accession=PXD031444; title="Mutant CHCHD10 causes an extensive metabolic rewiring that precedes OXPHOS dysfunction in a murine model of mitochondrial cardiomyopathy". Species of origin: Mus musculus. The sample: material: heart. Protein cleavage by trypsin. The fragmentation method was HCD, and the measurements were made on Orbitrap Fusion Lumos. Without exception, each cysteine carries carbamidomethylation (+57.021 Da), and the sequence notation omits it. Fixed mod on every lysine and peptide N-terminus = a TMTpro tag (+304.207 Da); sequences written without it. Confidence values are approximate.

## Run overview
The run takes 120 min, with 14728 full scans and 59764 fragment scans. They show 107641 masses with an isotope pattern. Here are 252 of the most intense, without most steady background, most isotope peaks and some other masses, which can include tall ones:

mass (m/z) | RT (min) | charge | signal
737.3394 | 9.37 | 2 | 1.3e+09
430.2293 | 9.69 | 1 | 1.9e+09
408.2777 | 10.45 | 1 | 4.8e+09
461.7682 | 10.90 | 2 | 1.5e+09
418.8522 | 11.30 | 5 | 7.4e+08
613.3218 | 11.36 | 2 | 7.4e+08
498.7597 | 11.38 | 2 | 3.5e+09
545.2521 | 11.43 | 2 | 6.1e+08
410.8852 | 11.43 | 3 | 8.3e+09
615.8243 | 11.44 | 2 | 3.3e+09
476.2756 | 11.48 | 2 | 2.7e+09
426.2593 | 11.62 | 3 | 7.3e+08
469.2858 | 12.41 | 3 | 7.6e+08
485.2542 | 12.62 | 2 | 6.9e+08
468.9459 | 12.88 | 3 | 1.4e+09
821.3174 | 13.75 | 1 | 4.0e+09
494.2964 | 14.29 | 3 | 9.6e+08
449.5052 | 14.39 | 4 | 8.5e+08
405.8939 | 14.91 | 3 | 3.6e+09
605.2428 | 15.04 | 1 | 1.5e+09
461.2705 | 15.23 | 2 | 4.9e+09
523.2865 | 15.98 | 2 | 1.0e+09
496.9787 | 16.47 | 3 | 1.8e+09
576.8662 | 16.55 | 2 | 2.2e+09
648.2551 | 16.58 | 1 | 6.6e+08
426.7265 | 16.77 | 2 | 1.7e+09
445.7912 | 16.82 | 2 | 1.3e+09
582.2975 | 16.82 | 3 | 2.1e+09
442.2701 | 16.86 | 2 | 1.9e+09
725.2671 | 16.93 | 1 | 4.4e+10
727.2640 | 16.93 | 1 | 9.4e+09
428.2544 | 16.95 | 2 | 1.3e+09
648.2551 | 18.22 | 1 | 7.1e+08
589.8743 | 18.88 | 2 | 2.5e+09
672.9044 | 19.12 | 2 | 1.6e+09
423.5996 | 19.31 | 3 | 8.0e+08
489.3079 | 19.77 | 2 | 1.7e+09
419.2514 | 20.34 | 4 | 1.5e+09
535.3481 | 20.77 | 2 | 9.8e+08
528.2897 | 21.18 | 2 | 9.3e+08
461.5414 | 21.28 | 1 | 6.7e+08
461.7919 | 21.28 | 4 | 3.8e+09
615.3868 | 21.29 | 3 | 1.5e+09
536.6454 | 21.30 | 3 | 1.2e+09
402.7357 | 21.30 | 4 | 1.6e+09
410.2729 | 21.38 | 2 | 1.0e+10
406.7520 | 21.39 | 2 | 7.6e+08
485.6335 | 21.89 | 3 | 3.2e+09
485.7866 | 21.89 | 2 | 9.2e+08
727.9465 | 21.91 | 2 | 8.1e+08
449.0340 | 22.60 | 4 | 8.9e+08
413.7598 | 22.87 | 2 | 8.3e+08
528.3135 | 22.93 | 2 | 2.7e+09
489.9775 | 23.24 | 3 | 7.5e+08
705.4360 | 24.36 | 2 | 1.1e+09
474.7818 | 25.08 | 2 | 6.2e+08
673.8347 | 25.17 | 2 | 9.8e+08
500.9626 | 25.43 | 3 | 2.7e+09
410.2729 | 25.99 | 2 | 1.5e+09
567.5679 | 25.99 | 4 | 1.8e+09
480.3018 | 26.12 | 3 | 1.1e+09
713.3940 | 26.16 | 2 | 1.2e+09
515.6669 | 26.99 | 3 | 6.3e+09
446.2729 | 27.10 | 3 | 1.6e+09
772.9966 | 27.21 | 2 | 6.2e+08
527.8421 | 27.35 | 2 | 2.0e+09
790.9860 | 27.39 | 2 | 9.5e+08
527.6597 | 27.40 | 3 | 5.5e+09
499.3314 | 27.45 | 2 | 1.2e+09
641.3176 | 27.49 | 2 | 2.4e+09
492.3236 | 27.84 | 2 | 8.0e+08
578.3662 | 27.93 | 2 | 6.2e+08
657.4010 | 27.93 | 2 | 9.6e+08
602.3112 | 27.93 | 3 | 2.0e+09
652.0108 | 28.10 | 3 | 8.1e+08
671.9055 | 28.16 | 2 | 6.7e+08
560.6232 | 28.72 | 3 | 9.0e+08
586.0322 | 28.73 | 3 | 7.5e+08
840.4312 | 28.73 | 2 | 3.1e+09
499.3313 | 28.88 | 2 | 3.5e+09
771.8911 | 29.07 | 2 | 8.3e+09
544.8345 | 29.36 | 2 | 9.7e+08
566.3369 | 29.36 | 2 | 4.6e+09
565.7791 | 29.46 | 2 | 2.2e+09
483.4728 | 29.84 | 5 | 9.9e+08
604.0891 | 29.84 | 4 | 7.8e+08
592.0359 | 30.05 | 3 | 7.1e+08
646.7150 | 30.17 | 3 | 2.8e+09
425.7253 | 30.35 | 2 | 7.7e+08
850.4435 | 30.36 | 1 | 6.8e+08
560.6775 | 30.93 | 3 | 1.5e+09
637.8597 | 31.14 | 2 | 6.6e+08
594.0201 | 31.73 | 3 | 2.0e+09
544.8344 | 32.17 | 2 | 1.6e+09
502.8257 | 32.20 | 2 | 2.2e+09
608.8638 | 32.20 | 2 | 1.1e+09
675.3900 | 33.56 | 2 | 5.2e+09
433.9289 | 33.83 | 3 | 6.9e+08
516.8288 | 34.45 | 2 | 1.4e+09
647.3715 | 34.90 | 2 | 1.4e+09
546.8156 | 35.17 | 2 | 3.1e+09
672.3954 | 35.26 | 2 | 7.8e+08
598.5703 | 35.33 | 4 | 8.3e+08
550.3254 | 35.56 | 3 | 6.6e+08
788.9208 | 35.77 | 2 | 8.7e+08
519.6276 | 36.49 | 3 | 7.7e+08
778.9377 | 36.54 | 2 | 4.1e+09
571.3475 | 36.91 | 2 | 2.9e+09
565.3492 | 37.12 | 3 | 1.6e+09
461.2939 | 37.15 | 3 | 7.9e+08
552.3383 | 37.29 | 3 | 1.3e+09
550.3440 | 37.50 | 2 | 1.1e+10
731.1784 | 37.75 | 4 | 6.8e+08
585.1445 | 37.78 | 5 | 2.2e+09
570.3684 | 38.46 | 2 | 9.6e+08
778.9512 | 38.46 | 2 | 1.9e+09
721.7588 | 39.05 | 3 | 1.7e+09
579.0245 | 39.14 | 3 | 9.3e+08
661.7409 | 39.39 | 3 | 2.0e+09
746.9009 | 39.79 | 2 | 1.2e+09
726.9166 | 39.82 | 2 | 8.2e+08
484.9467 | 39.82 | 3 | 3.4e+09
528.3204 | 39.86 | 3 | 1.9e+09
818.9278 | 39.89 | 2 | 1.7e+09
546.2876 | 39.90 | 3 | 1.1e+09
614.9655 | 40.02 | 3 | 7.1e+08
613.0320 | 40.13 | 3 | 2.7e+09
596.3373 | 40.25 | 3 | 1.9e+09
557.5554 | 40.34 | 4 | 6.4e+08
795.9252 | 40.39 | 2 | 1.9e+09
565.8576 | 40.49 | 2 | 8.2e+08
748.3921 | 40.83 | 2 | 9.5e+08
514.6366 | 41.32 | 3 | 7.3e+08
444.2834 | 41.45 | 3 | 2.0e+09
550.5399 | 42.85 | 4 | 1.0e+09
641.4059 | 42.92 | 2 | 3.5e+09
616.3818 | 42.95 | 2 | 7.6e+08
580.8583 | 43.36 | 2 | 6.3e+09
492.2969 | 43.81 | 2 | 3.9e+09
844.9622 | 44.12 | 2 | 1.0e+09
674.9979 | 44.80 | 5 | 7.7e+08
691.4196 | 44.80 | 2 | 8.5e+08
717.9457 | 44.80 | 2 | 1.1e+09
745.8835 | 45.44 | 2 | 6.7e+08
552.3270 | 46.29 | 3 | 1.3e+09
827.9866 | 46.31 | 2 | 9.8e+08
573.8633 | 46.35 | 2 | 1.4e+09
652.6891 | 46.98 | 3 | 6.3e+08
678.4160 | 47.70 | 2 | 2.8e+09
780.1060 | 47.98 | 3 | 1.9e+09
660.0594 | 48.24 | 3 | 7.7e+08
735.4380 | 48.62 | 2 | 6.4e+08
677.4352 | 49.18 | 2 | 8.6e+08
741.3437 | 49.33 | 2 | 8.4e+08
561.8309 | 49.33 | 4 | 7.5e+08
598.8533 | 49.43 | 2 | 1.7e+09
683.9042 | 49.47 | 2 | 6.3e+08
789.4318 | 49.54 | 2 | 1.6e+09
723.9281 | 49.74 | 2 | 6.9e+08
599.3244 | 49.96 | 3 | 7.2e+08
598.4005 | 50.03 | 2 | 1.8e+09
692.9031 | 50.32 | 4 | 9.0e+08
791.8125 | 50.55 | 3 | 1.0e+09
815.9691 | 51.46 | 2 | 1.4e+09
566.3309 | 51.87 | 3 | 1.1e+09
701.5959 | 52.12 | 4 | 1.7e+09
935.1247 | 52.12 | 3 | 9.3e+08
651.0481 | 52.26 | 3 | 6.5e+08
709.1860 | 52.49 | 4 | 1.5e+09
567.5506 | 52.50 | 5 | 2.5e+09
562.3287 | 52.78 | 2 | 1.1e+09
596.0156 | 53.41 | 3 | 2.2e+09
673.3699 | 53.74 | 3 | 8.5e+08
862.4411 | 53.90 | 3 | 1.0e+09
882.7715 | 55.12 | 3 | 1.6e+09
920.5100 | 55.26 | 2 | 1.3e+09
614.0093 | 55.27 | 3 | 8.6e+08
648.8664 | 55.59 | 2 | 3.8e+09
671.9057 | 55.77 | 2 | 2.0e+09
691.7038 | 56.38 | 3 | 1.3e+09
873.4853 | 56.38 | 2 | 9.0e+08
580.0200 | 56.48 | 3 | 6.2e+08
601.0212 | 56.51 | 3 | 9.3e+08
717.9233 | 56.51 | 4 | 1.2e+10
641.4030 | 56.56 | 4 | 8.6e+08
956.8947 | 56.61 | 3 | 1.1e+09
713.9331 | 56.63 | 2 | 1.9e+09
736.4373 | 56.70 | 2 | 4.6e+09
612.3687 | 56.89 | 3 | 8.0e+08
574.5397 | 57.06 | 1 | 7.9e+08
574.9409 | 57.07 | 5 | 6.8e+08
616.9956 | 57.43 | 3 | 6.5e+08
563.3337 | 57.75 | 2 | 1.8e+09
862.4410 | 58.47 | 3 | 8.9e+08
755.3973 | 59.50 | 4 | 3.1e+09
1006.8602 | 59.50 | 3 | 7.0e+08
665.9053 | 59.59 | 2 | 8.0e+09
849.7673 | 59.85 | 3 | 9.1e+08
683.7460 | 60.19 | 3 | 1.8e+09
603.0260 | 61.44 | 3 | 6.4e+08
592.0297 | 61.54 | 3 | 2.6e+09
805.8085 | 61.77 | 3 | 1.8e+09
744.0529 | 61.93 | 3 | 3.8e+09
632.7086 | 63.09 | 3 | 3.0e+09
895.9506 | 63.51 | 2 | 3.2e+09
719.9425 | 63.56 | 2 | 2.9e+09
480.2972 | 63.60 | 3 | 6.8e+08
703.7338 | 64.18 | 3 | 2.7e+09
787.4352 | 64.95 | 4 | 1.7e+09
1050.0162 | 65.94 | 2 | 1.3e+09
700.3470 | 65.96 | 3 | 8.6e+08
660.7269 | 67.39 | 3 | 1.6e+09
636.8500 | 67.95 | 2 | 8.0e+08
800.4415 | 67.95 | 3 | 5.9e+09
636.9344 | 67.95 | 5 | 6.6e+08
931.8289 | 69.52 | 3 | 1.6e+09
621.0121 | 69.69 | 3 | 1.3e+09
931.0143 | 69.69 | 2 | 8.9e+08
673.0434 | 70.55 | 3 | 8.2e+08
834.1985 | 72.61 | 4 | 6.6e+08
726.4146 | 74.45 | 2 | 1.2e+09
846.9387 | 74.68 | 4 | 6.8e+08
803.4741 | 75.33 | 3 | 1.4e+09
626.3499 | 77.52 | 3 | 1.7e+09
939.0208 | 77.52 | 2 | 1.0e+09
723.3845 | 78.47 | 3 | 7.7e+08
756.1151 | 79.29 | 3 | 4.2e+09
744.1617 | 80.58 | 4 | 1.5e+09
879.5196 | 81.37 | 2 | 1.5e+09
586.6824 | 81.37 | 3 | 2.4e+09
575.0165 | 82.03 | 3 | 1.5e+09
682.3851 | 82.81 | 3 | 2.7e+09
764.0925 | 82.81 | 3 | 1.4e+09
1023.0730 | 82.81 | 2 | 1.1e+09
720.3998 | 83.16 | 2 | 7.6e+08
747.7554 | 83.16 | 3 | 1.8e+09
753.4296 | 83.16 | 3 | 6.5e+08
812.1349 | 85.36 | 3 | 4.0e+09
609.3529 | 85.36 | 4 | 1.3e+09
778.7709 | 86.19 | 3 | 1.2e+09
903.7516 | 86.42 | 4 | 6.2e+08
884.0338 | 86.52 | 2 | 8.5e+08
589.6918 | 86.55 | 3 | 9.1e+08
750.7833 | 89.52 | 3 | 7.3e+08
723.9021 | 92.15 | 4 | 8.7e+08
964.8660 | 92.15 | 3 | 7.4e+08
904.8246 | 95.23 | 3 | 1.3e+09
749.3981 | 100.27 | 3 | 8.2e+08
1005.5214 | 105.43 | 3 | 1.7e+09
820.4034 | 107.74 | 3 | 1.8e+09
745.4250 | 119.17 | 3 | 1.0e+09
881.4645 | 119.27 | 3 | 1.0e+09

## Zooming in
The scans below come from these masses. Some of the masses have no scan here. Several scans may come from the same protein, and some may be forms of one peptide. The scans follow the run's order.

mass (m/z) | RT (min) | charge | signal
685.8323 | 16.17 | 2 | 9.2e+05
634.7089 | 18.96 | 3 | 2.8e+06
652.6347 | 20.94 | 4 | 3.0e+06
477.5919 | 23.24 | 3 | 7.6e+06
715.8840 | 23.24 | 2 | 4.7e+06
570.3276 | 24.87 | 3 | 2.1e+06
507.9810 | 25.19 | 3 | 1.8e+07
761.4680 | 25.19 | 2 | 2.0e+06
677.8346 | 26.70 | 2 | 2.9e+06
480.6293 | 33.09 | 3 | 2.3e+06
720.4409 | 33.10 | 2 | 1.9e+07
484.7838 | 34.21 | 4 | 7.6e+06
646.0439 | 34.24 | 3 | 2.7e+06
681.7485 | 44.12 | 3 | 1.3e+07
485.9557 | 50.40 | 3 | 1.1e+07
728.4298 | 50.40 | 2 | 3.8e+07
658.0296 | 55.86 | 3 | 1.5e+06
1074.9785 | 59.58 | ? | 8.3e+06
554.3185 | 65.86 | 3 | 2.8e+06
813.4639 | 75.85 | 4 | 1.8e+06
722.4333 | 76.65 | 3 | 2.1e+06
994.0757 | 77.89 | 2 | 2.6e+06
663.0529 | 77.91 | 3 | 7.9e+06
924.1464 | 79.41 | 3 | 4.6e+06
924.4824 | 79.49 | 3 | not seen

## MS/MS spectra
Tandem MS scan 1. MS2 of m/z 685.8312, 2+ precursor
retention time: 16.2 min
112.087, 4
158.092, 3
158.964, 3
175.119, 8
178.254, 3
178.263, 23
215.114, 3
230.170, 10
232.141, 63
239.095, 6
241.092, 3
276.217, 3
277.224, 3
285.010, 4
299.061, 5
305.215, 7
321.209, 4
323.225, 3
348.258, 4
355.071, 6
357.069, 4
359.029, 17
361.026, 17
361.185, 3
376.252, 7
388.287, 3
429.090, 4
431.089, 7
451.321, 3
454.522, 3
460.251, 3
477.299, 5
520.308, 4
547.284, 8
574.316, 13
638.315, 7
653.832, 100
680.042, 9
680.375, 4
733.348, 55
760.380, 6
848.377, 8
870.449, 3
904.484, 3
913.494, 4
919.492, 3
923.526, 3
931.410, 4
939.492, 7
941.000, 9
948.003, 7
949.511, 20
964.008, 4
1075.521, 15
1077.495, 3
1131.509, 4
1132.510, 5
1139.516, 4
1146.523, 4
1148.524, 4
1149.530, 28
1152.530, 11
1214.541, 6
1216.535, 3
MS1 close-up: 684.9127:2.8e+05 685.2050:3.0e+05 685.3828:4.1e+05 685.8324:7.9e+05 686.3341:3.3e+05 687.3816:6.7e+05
Proposed peptides:
  AM(ox)N(deam)GESLDGR | confident, 99%
Assignments:
y1	175.119
y2	232.141
y4	460.251
y5	547.284
y7	733.348
y8	848.377
b1	376.252
b3	638.315
b8	1139.516
y1-NH3	158.092
y2-NH3	215.114
y9-CH4SO	931.410
b3-CH4SO	574.316
b5-CH4SO	760.380
b8-CH4SO	1075.521
a1	348.258
parent-CH4SO 2+	653.832
imm R-NH3	112.087
whole tag	305.215

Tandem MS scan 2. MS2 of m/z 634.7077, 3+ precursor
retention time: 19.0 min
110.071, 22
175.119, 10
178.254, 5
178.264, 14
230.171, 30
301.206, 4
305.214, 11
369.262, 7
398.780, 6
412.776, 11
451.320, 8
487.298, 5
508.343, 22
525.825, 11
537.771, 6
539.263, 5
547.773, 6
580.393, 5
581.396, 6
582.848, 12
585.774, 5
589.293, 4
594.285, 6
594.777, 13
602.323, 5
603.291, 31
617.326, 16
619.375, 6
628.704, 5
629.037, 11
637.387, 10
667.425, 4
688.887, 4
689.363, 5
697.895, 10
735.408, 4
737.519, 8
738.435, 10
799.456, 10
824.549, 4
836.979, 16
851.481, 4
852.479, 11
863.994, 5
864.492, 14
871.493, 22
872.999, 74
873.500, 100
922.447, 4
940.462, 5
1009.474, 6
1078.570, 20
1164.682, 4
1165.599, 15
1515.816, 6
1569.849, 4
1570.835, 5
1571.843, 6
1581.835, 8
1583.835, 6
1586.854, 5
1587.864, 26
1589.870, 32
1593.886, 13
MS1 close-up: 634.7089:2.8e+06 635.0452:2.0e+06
Proposed peptides:
  KSPENTEGK | confident, 99%
Assignments:
y1	451.320
y2	508.343
y3	637.387
y4	738.435
y5	852.479
y7	1078.570
y8	1165.599
b1	737.519
b1 2+	369.262
b2	824.549
b2 2+	412.776
b4 2+	525.825
b5	1164.682
b5 2+	582.848
b7 2+	697.895
y3-H2O	619.375
b7-H2O 2+	688.887
parent-H2O 3+	628.704
parent-NH3 3+	629.037
whole tag	305.214

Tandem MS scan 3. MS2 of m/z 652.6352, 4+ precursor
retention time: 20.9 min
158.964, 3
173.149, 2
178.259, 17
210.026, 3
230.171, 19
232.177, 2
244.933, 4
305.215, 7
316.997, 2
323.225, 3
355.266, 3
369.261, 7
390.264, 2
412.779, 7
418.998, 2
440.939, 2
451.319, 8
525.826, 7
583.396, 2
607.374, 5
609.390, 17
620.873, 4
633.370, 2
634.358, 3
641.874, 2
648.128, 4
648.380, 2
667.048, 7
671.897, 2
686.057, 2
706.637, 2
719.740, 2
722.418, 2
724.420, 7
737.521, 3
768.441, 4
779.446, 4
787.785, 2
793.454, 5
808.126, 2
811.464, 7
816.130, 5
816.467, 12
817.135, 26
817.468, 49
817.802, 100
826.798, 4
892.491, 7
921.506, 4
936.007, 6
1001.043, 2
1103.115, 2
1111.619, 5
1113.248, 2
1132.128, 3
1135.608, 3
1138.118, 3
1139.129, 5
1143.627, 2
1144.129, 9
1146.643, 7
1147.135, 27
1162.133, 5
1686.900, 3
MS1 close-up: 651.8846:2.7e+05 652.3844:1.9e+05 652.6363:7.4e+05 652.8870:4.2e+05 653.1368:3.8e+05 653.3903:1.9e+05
Relative to scan 2, the neutral mass is about 705.41 Da heavier. Shared peaks include that scan's b1, b1 2+, b2 2+, b4 2+ and y1.
Proposed peptides:
  KSPENTEGKDGTK | confident, 99%
Assignments:
y1	451.319
y3	609.390
y4	724.420
y6 2+	607.374
y7 2+	671.897
y8 2+	722.418
y9 2+	779.446
y10	1686.900
y11 2+	892.491
y12 2+	936.007
b1	737.521
b1 2+	369.261
b2 2+	412.779
b4 2+	525.826
b6 2+	633.370
b10 3+	667.048
b11 3+	686.057
b12 3+	719.740
parent-H2O 4+	648.128
parent-NH3 4+	648.380
whole tag	305.215

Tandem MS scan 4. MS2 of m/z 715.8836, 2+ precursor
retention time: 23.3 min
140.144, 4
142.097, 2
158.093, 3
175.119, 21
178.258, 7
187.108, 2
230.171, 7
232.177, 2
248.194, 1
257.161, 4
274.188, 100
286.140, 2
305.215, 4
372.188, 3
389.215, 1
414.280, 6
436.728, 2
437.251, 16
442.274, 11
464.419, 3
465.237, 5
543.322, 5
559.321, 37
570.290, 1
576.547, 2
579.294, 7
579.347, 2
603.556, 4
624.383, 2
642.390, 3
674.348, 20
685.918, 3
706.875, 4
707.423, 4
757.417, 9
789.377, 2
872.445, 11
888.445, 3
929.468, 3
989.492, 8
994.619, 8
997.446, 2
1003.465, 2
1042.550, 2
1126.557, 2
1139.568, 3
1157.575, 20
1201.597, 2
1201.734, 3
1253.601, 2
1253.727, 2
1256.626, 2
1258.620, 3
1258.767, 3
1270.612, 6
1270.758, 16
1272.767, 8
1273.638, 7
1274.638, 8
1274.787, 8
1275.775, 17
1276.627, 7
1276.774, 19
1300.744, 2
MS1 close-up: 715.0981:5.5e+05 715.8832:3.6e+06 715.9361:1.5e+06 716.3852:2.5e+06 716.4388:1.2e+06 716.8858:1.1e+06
Proposed peptides:
  HTVDDGLDVR | confident, 99%
Assignments:
y1	175.119
y2	274.188
y3	389.215
y5	559.321
y6	674.348
y7	789.377
y8	888.445
y9	989.492
b1	442.274
b2	543.322
b3	642.390
b4	757.417
b5	872.445
b5 2+	436.728
b6	929.468
b6 2+	465.237
b7	1042.550
b8	1157.575
b8 2+	579.294
y1-NH3	158.093
y2-NH3	257.161
y3-NH3	372.188
b3-H2O	624.383
b8-H2O	1139.568
b8-H2O 2+	570.290
a1	414.280
parent-H2O 2+	706.875
DGL internal	286.140
whole tag	305.215

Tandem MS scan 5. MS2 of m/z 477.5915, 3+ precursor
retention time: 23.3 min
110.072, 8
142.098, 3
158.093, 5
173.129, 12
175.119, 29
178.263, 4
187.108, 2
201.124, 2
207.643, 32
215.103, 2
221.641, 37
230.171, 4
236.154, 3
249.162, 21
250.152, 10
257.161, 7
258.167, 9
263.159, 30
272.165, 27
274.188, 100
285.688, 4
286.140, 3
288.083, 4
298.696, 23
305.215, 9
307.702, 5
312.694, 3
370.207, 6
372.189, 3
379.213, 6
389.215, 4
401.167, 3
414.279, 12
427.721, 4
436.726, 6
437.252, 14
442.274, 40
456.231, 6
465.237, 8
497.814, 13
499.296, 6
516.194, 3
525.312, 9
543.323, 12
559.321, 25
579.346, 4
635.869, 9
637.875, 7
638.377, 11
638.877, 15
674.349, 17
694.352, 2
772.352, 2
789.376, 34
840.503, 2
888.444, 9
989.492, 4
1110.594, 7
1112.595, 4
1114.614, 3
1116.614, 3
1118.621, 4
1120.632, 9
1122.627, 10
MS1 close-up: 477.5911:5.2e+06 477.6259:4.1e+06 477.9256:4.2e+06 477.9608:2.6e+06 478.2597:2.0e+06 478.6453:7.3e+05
The same neutral mass as scan 4, in a different charge state and at about the same time. Recurring here: that scan's y1, y2, y3, y5, y6, y7, y8 and y9.
Proposed peptides:
  HTVDDGLDVR | confident, 99%
Assignments:
y1	175.119
y2	274.188
y3	389.215
y5	559.321
y6	674.349
y7	789.376
y8	888.444
y9	989.492
b1	442.274
b1 2+	221.641
b2	543.323
b2 2+	272.165
b4 2+	379.213
b5 2+	436.726
b6 2+	465.237
y1-NH3	158.093
y2-NH3	257.161
y3-NH3	372.189
y7-NH3	772.352
b2-H2O	525.312
b2-H2O 2+	263.159
b3-H2O 2+	312.694
b4-H2O 2+	370.207
b5-H2O 2+	427.721
b6-H2O 2+	456.231
a1	414.279
TV-CO internal	173.129
VD-CO internal	187.108
TV internal	201.124
VD internal	215.103
DGL internal	286.140
DDG internal	288.083
DDGL internal	401.167
imm H	110.072
whole tag	305.215

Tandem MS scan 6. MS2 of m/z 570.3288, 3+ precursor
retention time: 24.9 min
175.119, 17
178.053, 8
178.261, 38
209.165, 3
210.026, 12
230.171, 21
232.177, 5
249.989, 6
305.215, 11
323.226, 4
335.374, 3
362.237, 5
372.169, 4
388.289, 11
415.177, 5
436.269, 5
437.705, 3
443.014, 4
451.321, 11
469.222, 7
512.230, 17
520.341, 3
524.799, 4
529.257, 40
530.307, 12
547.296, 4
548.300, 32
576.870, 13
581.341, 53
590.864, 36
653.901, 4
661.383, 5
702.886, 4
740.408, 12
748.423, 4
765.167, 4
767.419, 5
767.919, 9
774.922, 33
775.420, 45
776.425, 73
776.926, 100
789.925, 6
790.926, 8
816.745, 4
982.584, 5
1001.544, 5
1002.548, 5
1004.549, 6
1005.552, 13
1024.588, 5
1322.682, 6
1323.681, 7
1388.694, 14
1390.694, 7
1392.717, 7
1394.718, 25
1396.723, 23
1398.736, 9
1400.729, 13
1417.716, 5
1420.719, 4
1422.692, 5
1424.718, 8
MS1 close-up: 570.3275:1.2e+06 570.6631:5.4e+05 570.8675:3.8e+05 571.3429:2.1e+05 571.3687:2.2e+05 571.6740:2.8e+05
Proposed peptides:
  GADLSKPPCR | confident, 99%
Assignments:
y1	175.119
y4	529.257
y6 2+	524.799
y7 2+	581.341
b1	362.237
b3	548.300
b4	661.383
b5	748.423
b6 2+	590.864
y3-NH3	415.177
y4-NH3	512.230
whole tag	305.215

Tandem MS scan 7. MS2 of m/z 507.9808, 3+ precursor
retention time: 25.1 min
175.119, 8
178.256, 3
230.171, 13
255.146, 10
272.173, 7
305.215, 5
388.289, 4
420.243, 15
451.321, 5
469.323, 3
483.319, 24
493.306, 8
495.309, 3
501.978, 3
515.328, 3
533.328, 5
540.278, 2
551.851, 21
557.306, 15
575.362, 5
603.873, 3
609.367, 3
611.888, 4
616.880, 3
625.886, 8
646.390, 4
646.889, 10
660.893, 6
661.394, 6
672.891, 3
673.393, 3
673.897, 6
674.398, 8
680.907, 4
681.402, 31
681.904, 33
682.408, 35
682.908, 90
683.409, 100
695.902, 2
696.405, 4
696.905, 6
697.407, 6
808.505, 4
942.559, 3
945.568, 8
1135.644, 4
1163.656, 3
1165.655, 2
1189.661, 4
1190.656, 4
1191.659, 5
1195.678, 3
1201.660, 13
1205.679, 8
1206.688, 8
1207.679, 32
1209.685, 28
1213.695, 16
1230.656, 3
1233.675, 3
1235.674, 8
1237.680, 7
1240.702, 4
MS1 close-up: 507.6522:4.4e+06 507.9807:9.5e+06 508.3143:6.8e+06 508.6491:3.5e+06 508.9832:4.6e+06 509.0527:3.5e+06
Proposed peptides:
  DLKPSTPR | confident, 99%
Assignments:
y1	175.119
y2	272.173
y5	557.306
y6 2+	495.309
y7 2+	551.851
b1	420.243
b2	533.328
b3 2+	483.319
b5 2+	575.362
b6 2+	625.886
y2-NH3	255.146
y5-NH3	540.278
b6-H2O 2+	616.880
parent-H2O 3+	501.978
whole tag	305.215

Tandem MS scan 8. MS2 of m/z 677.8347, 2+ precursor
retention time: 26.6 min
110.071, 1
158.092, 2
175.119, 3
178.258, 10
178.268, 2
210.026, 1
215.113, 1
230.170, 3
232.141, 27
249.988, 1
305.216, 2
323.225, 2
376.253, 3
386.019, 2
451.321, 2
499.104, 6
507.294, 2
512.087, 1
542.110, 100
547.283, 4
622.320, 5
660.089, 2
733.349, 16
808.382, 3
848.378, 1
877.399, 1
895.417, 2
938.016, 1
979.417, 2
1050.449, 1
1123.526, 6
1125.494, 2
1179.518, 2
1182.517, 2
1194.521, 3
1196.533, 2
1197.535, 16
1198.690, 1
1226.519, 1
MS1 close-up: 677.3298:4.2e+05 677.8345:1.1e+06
Relative to scan 1, this peptide measures about 15.99 Da lighter. Shared peaks include scan 1's b1, y1, y2, y5, y7 and y8. Shifted by that mass: scan 1's b3 to 622.320, b8 to 1123.526.
Proposed peptides:
  AMN(deam)GESLDGR | confident, 99%
Assignments:
y1	175.119
y2	232.141
y5	547.283
y7	733.349
y8	848.378
y9	979.417
b1	376.253
b2	507.294
b3	622.320
b5	808.382
b6	895.417
b8	1123.526
y1-NH3	158.092
y2-NH3	215.113
b6-H2O	877.399
whole tag	305.216

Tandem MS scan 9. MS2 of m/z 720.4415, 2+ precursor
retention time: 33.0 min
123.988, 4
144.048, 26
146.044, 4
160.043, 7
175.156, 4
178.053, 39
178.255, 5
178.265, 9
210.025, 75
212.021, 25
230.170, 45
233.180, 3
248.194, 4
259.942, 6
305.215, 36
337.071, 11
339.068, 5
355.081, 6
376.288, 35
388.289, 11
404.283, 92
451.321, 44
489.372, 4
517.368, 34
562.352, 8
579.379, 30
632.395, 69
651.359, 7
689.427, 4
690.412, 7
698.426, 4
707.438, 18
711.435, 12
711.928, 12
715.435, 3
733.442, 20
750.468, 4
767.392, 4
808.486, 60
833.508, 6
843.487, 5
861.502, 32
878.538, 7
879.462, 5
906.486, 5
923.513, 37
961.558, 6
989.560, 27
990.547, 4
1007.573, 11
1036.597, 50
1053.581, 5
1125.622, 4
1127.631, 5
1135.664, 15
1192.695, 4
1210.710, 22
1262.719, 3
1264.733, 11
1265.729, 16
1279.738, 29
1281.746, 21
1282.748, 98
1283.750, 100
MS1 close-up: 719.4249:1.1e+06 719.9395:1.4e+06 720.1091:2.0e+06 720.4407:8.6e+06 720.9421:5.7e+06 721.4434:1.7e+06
Proposed peptides:
  VIDTQQK | confident, 99%
Assignments:
y1	451.321
y2	579.379
y3	707.438
y4	808.486
y5	923.513
y6	1036.597
b1	404.283
b2	517.368
b3	632.395
b4	733.442
b5	861.502
b6	989.560
y2-NH3	562.352
y3-H2O	689.427
y3-NH3	690.412
y5-NH3	906.486
b4-H2O	715.435
b5-H2O	843.487
a1	376.288
a2	489.372
a5	833.508
parent-H2O 2+	711.435
parent-NH3 2+	711.928
whole tag	305.215

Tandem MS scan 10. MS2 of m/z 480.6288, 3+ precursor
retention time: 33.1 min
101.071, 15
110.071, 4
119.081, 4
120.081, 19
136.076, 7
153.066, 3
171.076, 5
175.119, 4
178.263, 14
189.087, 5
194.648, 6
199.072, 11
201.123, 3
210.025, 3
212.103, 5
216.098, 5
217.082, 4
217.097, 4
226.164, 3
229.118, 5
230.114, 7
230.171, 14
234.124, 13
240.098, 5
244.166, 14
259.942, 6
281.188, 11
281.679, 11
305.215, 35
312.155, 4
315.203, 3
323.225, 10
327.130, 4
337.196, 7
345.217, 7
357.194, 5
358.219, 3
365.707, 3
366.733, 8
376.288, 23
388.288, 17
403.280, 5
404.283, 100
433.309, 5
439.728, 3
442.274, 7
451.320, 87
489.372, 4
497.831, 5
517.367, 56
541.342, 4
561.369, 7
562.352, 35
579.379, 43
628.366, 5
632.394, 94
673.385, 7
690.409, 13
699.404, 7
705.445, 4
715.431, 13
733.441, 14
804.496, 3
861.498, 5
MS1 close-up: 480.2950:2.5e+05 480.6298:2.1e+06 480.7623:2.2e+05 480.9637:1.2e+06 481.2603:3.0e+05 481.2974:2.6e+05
The same neutral mass as scan 9, in a different charge state and at about the same time. Shared peaks include scan 9's b1, b2, b3, b4, b5, y1 and y2.
Proposed peptides:
  VIDTQQK | confident, 99%
Assignments:
y1	451.320
y1 2+	226.164
y2	579.379
b1	404.283
b2	517.367
b3	632.394
b4	733.441
b5	861.498
y1-H2O	433.309
y2-H2O	561.369
y2-NH3	562.352
y2-NH3 2+	281.679
y3-NH3	690.409
b4-H2O	715.431
a1	376.288
a2	489.372
a4	705.445
DT-CO internal	189.087
DT-H2O internal	199.072
ID-CO internal	201.123
TQ-H2O internal	212.103
DT internal	217.082
ID internal	229.118
TQ internal	230.114
imm Q	101.071
whole tag	305.215

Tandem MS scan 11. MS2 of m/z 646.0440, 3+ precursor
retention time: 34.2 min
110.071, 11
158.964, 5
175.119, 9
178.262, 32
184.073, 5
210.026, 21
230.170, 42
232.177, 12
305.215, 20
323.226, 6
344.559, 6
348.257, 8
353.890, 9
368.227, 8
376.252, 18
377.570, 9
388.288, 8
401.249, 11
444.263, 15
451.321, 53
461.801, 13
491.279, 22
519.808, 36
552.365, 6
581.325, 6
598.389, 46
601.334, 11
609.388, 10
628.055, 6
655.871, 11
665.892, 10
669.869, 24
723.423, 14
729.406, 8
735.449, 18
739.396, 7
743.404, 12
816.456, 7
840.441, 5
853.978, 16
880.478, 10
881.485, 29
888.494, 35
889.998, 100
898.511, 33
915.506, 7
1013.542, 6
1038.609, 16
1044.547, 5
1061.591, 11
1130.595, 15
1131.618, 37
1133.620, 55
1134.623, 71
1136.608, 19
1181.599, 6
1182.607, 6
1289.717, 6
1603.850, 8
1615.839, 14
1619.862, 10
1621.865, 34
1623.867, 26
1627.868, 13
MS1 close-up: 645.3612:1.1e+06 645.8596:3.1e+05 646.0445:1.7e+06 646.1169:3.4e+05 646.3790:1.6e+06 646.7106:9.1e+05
Proposed peptides:
  ADKDYHFK | confident, 99%
Assignments:
y1	451.321
y2	598.389
y3	735.449
y3 2+	368.227
y4	898.511
y5	1013.542
y6 2+	723.423
b1	376.252
b2	491.279
b4	1038.609
b4 2+	519.808
b5 2+	601.334
b6 2+	669.869
b7 2+	743.404
y4-NH3	881.485
a1	348.257
imm H	110.071
whole tag	305.215

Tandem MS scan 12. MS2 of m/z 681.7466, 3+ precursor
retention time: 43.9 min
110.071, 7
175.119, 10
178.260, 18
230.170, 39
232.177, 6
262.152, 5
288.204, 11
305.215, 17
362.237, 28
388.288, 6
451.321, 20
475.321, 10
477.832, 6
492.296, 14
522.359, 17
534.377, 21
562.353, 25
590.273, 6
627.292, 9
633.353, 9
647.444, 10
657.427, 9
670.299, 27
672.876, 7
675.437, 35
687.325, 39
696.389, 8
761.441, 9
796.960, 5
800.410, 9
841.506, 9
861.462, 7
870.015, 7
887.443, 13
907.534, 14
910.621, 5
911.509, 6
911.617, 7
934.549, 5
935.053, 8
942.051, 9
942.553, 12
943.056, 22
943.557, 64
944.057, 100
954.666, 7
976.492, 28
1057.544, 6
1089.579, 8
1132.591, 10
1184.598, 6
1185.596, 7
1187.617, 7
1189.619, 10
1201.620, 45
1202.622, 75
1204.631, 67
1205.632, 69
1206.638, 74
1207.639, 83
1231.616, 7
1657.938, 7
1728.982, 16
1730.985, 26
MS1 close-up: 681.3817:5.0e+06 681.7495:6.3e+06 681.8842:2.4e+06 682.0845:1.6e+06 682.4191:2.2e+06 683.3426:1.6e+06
Proposed peptides:
  GPSSVEDIKAK | fairly confident, 90%
Assignments:
y1	451.321
y2	522.359
y3	954.666
y3 2+	477.832
y4 2+	534.377
y10 2+	841.506
b1	362.237
b4	633.353
b6	861.462
b7	976.492
b8	1089.579
b9 2+	761.441
b10 2+	796.960
whole tag	305.215
Further peaks fit a co-eluting peptide: GLSLPPACSR (2+, m/z 681.38): y1 175.119, y2 262.152, b2 475.321, b3 562.353, y5 590.273, b4 675.437, y6 687.325, y7 800.410, y8 887.443

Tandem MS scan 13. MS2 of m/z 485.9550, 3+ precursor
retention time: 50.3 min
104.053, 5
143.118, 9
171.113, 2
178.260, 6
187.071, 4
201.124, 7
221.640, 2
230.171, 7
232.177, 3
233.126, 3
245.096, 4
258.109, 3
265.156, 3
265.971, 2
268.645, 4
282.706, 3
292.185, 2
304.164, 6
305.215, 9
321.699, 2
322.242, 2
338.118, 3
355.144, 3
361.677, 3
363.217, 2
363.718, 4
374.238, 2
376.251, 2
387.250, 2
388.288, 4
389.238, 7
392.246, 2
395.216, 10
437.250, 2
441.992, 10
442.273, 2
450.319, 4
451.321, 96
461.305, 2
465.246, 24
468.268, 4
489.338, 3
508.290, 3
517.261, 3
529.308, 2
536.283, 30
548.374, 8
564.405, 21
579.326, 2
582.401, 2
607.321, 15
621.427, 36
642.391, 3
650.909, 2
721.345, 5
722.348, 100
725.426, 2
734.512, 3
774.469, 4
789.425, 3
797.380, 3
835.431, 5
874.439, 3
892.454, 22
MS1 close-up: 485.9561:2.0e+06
Proposed peptides:
  CAADLGLK | confident, 99%
Assignments:
y1	451.321
y2	564.405
y2 2+	282.706
y3	621.427
y4	734.512
b1	465.246
b2	536.283
b3	607.321
b4	722.348
b5	835.431
b6	892.454
b6-H2O	874.439
a1	437.250
a2	508.290
a3	579.326
LG-CO internal	143.118
LG internal	171.113
AD internal	187.071
AAD internal	258.109
whole tag	305.215

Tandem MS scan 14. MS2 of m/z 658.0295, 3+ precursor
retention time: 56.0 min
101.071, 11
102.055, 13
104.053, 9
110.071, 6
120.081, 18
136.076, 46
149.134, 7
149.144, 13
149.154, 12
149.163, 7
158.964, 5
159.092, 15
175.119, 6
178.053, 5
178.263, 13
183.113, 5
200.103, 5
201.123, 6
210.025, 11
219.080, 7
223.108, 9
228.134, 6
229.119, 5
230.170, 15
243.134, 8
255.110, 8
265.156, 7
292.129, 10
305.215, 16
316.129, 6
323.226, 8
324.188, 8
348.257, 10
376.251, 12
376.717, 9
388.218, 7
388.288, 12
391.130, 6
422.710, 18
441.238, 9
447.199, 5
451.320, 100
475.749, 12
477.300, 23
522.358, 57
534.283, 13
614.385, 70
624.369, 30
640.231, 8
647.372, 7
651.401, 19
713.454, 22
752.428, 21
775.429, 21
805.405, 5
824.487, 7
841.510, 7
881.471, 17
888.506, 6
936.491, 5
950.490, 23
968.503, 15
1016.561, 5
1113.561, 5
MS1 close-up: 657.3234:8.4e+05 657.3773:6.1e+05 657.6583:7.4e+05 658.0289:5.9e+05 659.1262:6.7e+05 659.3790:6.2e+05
Proposed peptides:
  ATFQESYQVYK | confident, 99%
Assignments:
y1	451.320
y2	614.385
y3	713.454
y4	841.510
b1	376.251
b2	477.300
b3	624.369
b4	752.428
b5	881.471
b6	968.503
y4-NH3	824.487
b6-H2O	950.490
b7-H2O	1113.561
a1	348.257
QV internal	228.134
YQ internal	292.129
imm Q	101.071
imm E	102.055
imm F	120.081
imm Y	136.076
whole tag	305.215

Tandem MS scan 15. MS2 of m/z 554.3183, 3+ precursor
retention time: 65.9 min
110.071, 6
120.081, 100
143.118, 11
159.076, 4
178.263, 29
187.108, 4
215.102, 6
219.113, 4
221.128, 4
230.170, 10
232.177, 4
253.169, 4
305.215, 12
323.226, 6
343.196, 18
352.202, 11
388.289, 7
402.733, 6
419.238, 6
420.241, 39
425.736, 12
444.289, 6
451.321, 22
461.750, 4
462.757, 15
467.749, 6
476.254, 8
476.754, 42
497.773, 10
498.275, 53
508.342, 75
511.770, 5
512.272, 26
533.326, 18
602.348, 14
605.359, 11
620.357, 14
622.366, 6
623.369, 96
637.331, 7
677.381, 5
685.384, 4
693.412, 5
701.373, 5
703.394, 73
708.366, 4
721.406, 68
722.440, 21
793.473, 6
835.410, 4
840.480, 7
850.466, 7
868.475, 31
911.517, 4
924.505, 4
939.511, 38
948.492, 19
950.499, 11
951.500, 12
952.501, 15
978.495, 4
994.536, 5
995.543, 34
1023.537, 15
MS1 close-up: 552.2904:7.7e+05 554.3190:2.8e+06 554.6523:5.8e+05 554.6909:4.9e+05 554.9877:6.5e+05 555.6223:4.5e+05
Proposed peptides:
  N(deam)LSTFAVDGK | confident, 99%
Assignments:
y1	451.321
y2	508.342
y3	623.369
y4	722.440
y5	793.473
b1	420.241
b2	533.326
b3	620.357
b4	721.406
b5	868.475
b6	939.511
y3-H2O	605.359
b3-H2O	602.348
b4-H2O	703.394
b5-H2O	850.466
a4	693.412
a5	840.480
a6	911.517
VD-CO internal	187.108
VD internal	215.102
FA internal	219.113
imm F	120.081
whole tag	305.215

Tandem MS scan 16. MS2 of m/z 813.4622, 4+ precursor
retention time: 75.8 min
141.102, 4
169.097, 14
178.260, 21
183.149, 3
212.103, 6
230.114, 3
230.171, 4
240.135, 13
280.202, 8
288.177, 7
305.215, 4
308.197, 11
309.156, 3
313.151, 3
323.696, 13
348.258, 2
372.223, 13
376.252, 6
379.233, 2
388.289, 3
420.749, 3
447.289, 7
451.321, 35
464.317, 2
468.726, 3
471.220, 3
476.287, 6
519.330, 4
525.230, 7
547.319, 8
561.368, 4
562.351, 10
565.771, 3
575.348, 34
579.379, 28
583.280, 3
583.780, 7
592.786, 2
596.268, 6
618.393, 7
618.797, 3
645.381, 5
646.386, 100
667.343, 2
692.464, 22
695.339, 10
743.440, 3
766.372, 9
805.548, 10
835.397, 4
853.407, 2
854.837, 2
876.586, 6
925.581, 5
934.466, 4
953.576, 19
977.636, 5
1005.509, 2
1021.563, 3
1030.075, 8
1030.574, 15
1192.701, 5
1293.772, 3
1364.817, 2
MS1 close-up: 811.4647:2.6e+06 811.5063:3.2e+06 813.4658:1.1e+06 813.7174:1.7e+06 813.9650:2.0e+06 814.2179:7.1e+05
Proposed peptides:
  AAQAPPLPAAPPNTDAVASTQTALLQK | confident, 99%
Assignments:
y1	451.321
y2	579.379
y3	692.464
y4	805.548
y5	876.586
y6	977.636
y9	1293.772
y10	1364.817
y17 2+	1030.075
b1	376.252
b2	447.289
b3	575.348
b4	646.386
b5	743.440
b7	953.576
b10	1192.701
y2-H2O	561.368
y2-NH3	562.351
y17-NH3 2+	1021.563
a1	348.258
a4	618.393
a7	925.581
AP-CO internal	141.102
AP internal	169.097
PN internal	212.103
TQ internal	230.114
PAA internal	240.135
PPL internal	308.197
PPN internal	309.156
PNT internal	313.151
APPL internal	379.233
PPLPA internal	476.287
PPNTD internal	525.230
PPNTDA internal	596.268
whole tag	305.215
y17 2+ isotope	1030.574

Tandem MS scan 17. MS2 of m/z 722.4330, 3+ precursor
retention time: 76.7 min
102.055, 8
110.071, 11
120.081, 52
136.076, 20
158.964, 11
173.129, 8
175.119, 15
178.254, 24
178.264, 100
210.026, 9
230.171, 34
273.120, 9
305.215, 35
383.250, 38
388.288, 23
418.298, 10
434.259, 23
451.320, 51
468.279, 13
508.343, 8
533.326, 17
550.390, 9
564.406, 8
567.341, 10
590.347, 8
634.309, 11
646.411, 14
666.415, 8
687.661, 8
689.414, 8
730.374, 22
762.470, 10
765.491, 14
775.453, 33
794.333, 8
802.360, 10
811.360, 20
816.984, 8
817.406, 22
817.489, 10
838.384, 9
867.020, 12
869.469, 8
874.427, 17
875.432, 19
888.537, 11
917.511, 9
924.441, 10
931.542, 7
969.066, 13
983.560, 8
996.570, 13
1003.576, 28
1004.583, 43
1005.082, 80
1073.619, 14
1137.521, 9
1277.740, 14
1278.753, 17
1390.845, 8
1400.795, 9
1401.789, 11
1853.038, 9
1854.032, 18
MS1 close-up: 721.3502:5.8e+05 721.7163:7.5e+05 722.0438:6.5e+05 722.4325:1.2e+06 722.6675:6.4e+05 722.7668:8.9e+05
Proposed peptides:
  EVLELGQVLDTGKR | confident, 99%
Assignments:
y1	175.119
y4	765.491
y4 2+	383.250
y9	1277.740
y10	1390.845
y12 2+	816.984
b1	434.259
b2	533.326
b3	646.411
b4	775.453
b5	888.537
b7	1073.619
b10	1400.795
imm E	102.055
whole tag	305.215
y12 2+ isotope	817.489
y9 isotope	1278.753
b10 isotope	1401.789

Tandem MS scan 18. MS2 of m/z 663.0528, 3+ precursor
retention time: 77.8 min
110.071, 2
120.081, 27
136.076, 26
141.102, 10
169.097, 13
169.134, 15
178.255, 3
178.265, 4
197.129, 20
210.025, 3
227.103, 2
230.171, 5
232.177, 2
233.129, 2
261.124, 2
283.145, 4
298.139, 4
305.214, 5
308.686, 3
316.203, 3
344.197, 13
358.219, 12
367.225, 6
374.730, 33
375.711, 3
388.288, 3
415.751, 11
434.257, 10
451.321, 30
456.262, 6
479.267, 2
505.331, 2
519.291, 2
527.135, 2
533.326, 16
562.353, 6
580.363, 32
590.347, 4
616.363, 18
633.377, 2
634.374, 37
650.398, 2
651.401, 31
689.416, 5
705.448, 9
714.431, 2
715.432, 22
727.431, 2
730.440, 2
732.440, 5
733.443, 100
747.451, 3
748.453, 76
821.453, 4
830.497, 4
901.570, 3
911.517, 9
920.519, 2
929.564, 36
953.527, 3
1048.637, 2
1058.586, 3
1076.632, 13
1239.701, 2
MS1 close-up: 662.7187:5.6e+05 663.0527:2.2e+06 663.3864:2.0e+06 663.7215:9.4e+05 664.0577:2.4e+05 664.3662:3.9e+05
Proposed peptides:
  EVTVPVFYPAEK | confident, 99%
Assignments:
y1	451.321
y2	580.363
y3	651.401
y4	748.453
y4 2+	374.730
y5	911.517
y5 2+	456.262
y6	1058.586
b1	434.257
b2	533.326
b3	634.374
b4	733.443
b5	830.497
b6	929.564
b7	1076.632
b8	1239.701
y2-H2O	562.353
y4-H2O	730.440
b3-H2O	616.363
b4-H2O	715.432
a2	505.331
a4	705.448
a6	901.570
a7	1048.637
PA-CO internal	141.102
PA internal	169.097
VP-CO internal	169.134
VP internal	197.129
YP-CO internal	233.129
YP internal	261.124
PAE internal	298.139
PVF internal	344.197
imm F	120.081
imm Y	136.076
whole tag	305.214

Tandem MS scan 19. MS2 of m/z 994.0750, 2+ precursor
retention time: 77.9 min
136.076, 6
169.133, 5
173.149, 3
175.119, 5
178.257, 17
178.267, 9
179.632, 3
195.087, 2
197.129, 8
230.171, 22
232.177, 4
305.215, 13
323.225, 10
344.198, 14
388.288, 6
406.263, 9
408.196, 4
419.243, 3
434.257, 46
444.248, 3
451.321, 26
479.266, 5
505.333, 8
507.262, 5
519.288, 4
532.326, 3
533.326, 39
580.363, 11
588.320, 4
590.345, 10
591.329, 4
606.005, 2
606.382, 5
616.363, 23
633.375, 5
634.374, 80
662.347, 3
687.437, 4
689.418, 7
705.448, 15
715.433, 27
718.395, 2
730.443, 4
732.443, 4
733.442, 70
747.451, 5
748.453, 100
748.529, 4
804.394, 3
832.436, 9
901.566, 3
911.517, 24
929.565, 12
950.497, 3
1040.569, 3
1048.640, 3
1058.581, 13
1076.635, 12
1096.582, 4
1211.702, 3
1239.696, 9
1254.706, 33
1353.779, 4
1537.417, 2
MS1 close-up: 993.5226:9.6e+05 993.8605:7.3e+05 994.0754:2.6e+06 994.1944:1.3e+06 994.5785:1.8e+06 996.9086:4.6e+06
Same neutral mass as scan 18, at another charge and at about the same time. Shared peaks include that scan's b6, b7, b8, y1, y2, y4, y5 and y6.
Proposed peptides:
  EVTVPVFYPAEK | confident, 99%
Assignments:
y1	451.321
y2	580.363
y4	748.453
y5	911.517
y6	1058.581
y8	1254.706
y9	1353.779
b1	434.257
b2	533.326
b3	634.374
b4	733.442
b6	929.565
b7	1076.635
b8	1239.696
y4-H2O	730.443
y6-H2O	1040.569
b3-H2O	616.363
b4-H2O	715.433
a1	406.263
a2	505.333
a3	606.382
a4	705.448
a6	901.566
a7	1048.640
a8	1211.702
VP-CO internal	169.133
VP internal	197.129
PVF internal	344.198
PVFY internal	507.262
imm Y	136.076
whole tag	305.215

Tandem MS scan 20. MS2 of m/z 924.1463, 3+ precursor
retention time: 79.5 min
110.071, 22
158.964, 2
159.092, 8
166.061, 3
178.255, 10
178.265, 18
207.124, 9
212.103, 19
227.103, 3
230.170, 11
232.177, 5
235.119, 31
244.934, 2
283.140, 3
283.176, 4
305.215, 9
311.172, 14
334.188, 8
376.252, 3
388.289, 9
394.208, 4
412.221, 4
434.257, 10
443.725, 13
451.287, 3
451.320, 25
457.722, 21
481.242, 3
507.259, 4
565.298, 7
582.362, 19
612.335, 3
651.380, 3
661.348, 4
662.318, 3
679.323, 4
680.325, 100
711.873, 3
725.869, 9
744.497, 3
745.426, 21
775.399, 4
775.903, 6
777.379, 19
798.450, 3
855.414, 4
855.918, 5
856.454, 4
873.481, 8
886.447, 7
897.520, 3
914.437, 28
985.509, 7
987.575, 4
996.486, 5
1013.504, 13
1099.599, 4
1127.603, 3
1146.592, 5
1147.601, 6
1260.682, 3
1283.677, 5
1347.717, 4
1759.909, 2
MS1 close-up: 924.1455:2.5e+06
Proposed peptides:
  EMDPHVPNVTSLCLQYMK | confident, 99%
Assignments:
y1	451.320
y2	582.362
y3	745.426
y4	873.481
y6	1146.592
b1	434.257
b2	565.298
b3	680.325
b4	777.379
b5	914.437
b5 2+	457.722
b6	1013.504
b6 2+	507.259
y4-NH3	856.454
b3-H2O	662.318
a5	886.447
a6	985.509
PH-CO internal	207.124
PN internal	212.103
PH internal	235.119
VPN internal	311.172
PHV internal	334.188
PNVT internal	412.221
PNVTSL internal	612.335
imm H	110.071
whole tag	305.215
y6 isotope	1147.601

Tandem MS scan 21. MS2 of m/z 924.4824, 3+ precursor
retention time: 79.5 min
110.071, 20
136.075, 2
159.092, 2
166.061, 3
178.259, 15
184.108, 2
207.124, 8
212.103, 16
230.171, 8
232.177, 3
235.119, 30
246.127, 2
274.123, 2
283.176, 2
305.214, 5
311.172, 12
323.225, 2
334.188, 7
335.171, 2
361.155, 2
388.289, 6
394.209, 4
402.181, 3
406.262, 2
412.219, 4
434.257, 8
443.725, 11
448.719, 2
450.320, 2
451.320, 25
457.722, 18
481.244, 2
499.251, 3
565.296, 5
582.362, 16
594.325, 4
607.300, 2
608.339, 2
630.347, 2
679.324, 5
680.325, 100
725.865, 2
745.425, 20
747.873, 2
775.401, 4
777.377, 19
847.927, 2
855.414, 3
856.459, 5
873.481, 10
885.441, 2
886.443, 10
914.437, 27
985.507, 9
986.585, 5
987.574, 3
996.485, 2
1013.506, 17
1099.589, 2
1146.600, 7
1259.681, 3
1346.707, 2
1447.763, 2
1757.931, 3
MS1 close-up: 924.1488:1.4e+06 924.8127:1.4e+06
Proposed peptides:
  EMDPHVPNVTSLCLQYMK with an M+1 precursor | confident, 99%
Assignments:
y1	451.320
y2	582.362
y3	745.425
y4	873.481
y6	1146.600
y7	1259.681
y7 2+	630.347
y8	1346.707
y9	1447.763
y12	1757.931
b1	434.257
b2	565.296
b3	680.325
b4	777.377
b5	914.437
b5 2+	457.722
b6	1013.506
y4-NH3	856.459
b5-H2O 2+	448.719
a1	406.262
a5	886.443
a6	985.507
PN-CO internal	184.108
PH-CO internal	207.124
PN internal	212.103
PH internal	235.119
LC-CO internal	246.127
LC internal	274.123
VPN internal	311.172
PHV internal	334.188
SLC internal	361.155
CLQ internal	402.181
PNVT internal	412.219
PNVTS internal	499.251
imm H	110.071
imm Y	136.075
whole tag	305.214

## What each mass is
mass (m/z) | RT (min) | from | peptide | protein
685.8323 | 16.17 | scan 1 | AM(ox)N(deam)GESLDGR | Rbm3
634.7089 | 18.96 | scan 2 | KSPENTEGK | Hmgn3
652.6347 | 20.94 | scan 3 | KSPENTEGKDGTK | Hmgn3
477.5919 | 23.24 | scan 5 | HTVDDGLDVR | Cand2
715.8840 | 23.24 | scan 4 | HTVDDGLDVR | Cand2
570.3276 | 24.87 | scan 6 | GADLSKPPCR | Ate1
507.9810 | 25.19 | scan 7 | DLKPSTPR | Npm1
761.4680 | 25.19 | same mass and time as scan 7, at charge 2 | DLKPSTPR | Npm1
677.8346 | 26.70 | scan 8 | AMN(deam)GESLDGR | Rbm3
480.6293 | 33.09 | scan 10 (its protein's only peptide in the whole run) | VIDTQQK | Pfdn1 (rests on one peptide)
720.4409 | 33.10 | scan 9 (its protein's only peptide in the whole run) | VIDTQQK | Pfdn1 (rests on one peptide)
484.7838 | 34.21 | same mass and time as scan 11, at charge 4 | ADKDYHFK | Npm1
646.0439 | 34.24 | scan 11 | ADKDYHFK | Npm1
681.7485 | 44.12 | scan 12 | GPSSVEDIKAK | Npm1
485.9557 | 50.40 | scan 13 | CAADLGLK | Hint1
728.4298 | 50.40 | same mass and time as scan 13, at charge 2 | CAADLGLK | Hint1
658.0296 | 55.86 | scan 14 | ATFQESYQVYK | Ate1
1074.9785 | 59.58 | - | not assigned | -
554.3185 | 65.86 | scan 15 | N(deam)LSTFAVDGK | Gatd3
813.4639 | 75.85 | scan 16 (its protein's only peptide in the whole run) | AAQAPPLPAAPPNTDAVASTQTALLQK | Znrd2 (rests on one peptide)
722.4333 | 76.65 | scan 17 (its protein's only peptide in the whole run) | EVLELGQVLDTGKR | Cnpy4 (rests on one peptide)
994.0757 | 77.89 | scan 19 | EVTVPVFYPAEK | Mcam
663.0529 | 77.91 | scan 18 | EVTVPVFYPAEK | Mcam
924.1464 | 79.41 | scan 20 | EMDPHVPNVTSLCLQYMK | Cand2
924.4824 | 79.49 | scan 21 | EMDPHVPNVTSLCLQYMK with an M+1 precursor | Cand2

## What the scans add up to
- Scans 2 and 3: 2 peptides of High mobility group nucleosome-binding domain-containing protein 3 (Hmgn3, Q9DCB1). These scans cover residues 5-17 of its 99 residues.
- Scans 4, 5, 20 and 21: 2 peptides of Cullin-associated NEDD8-dissociated protein 2 (Cand2, Q6ZQ73). These scans cover residues 292-309 and 1077-1086 of its 1235 residues.
- Scans 6 and 14: 2 peptides of Arginyl-tRNA--protein transferase 1 (Ate1, Q9Z2A5). These scans cover residues 199-208 and 284-294 of its 516 residues.
- Scans 7, 11 and 12: 3 peptides of Nucleophosmin (Npm1, Q61937). These scans cover residues 25-32, 212-219 and 238-248 of its 292 residues.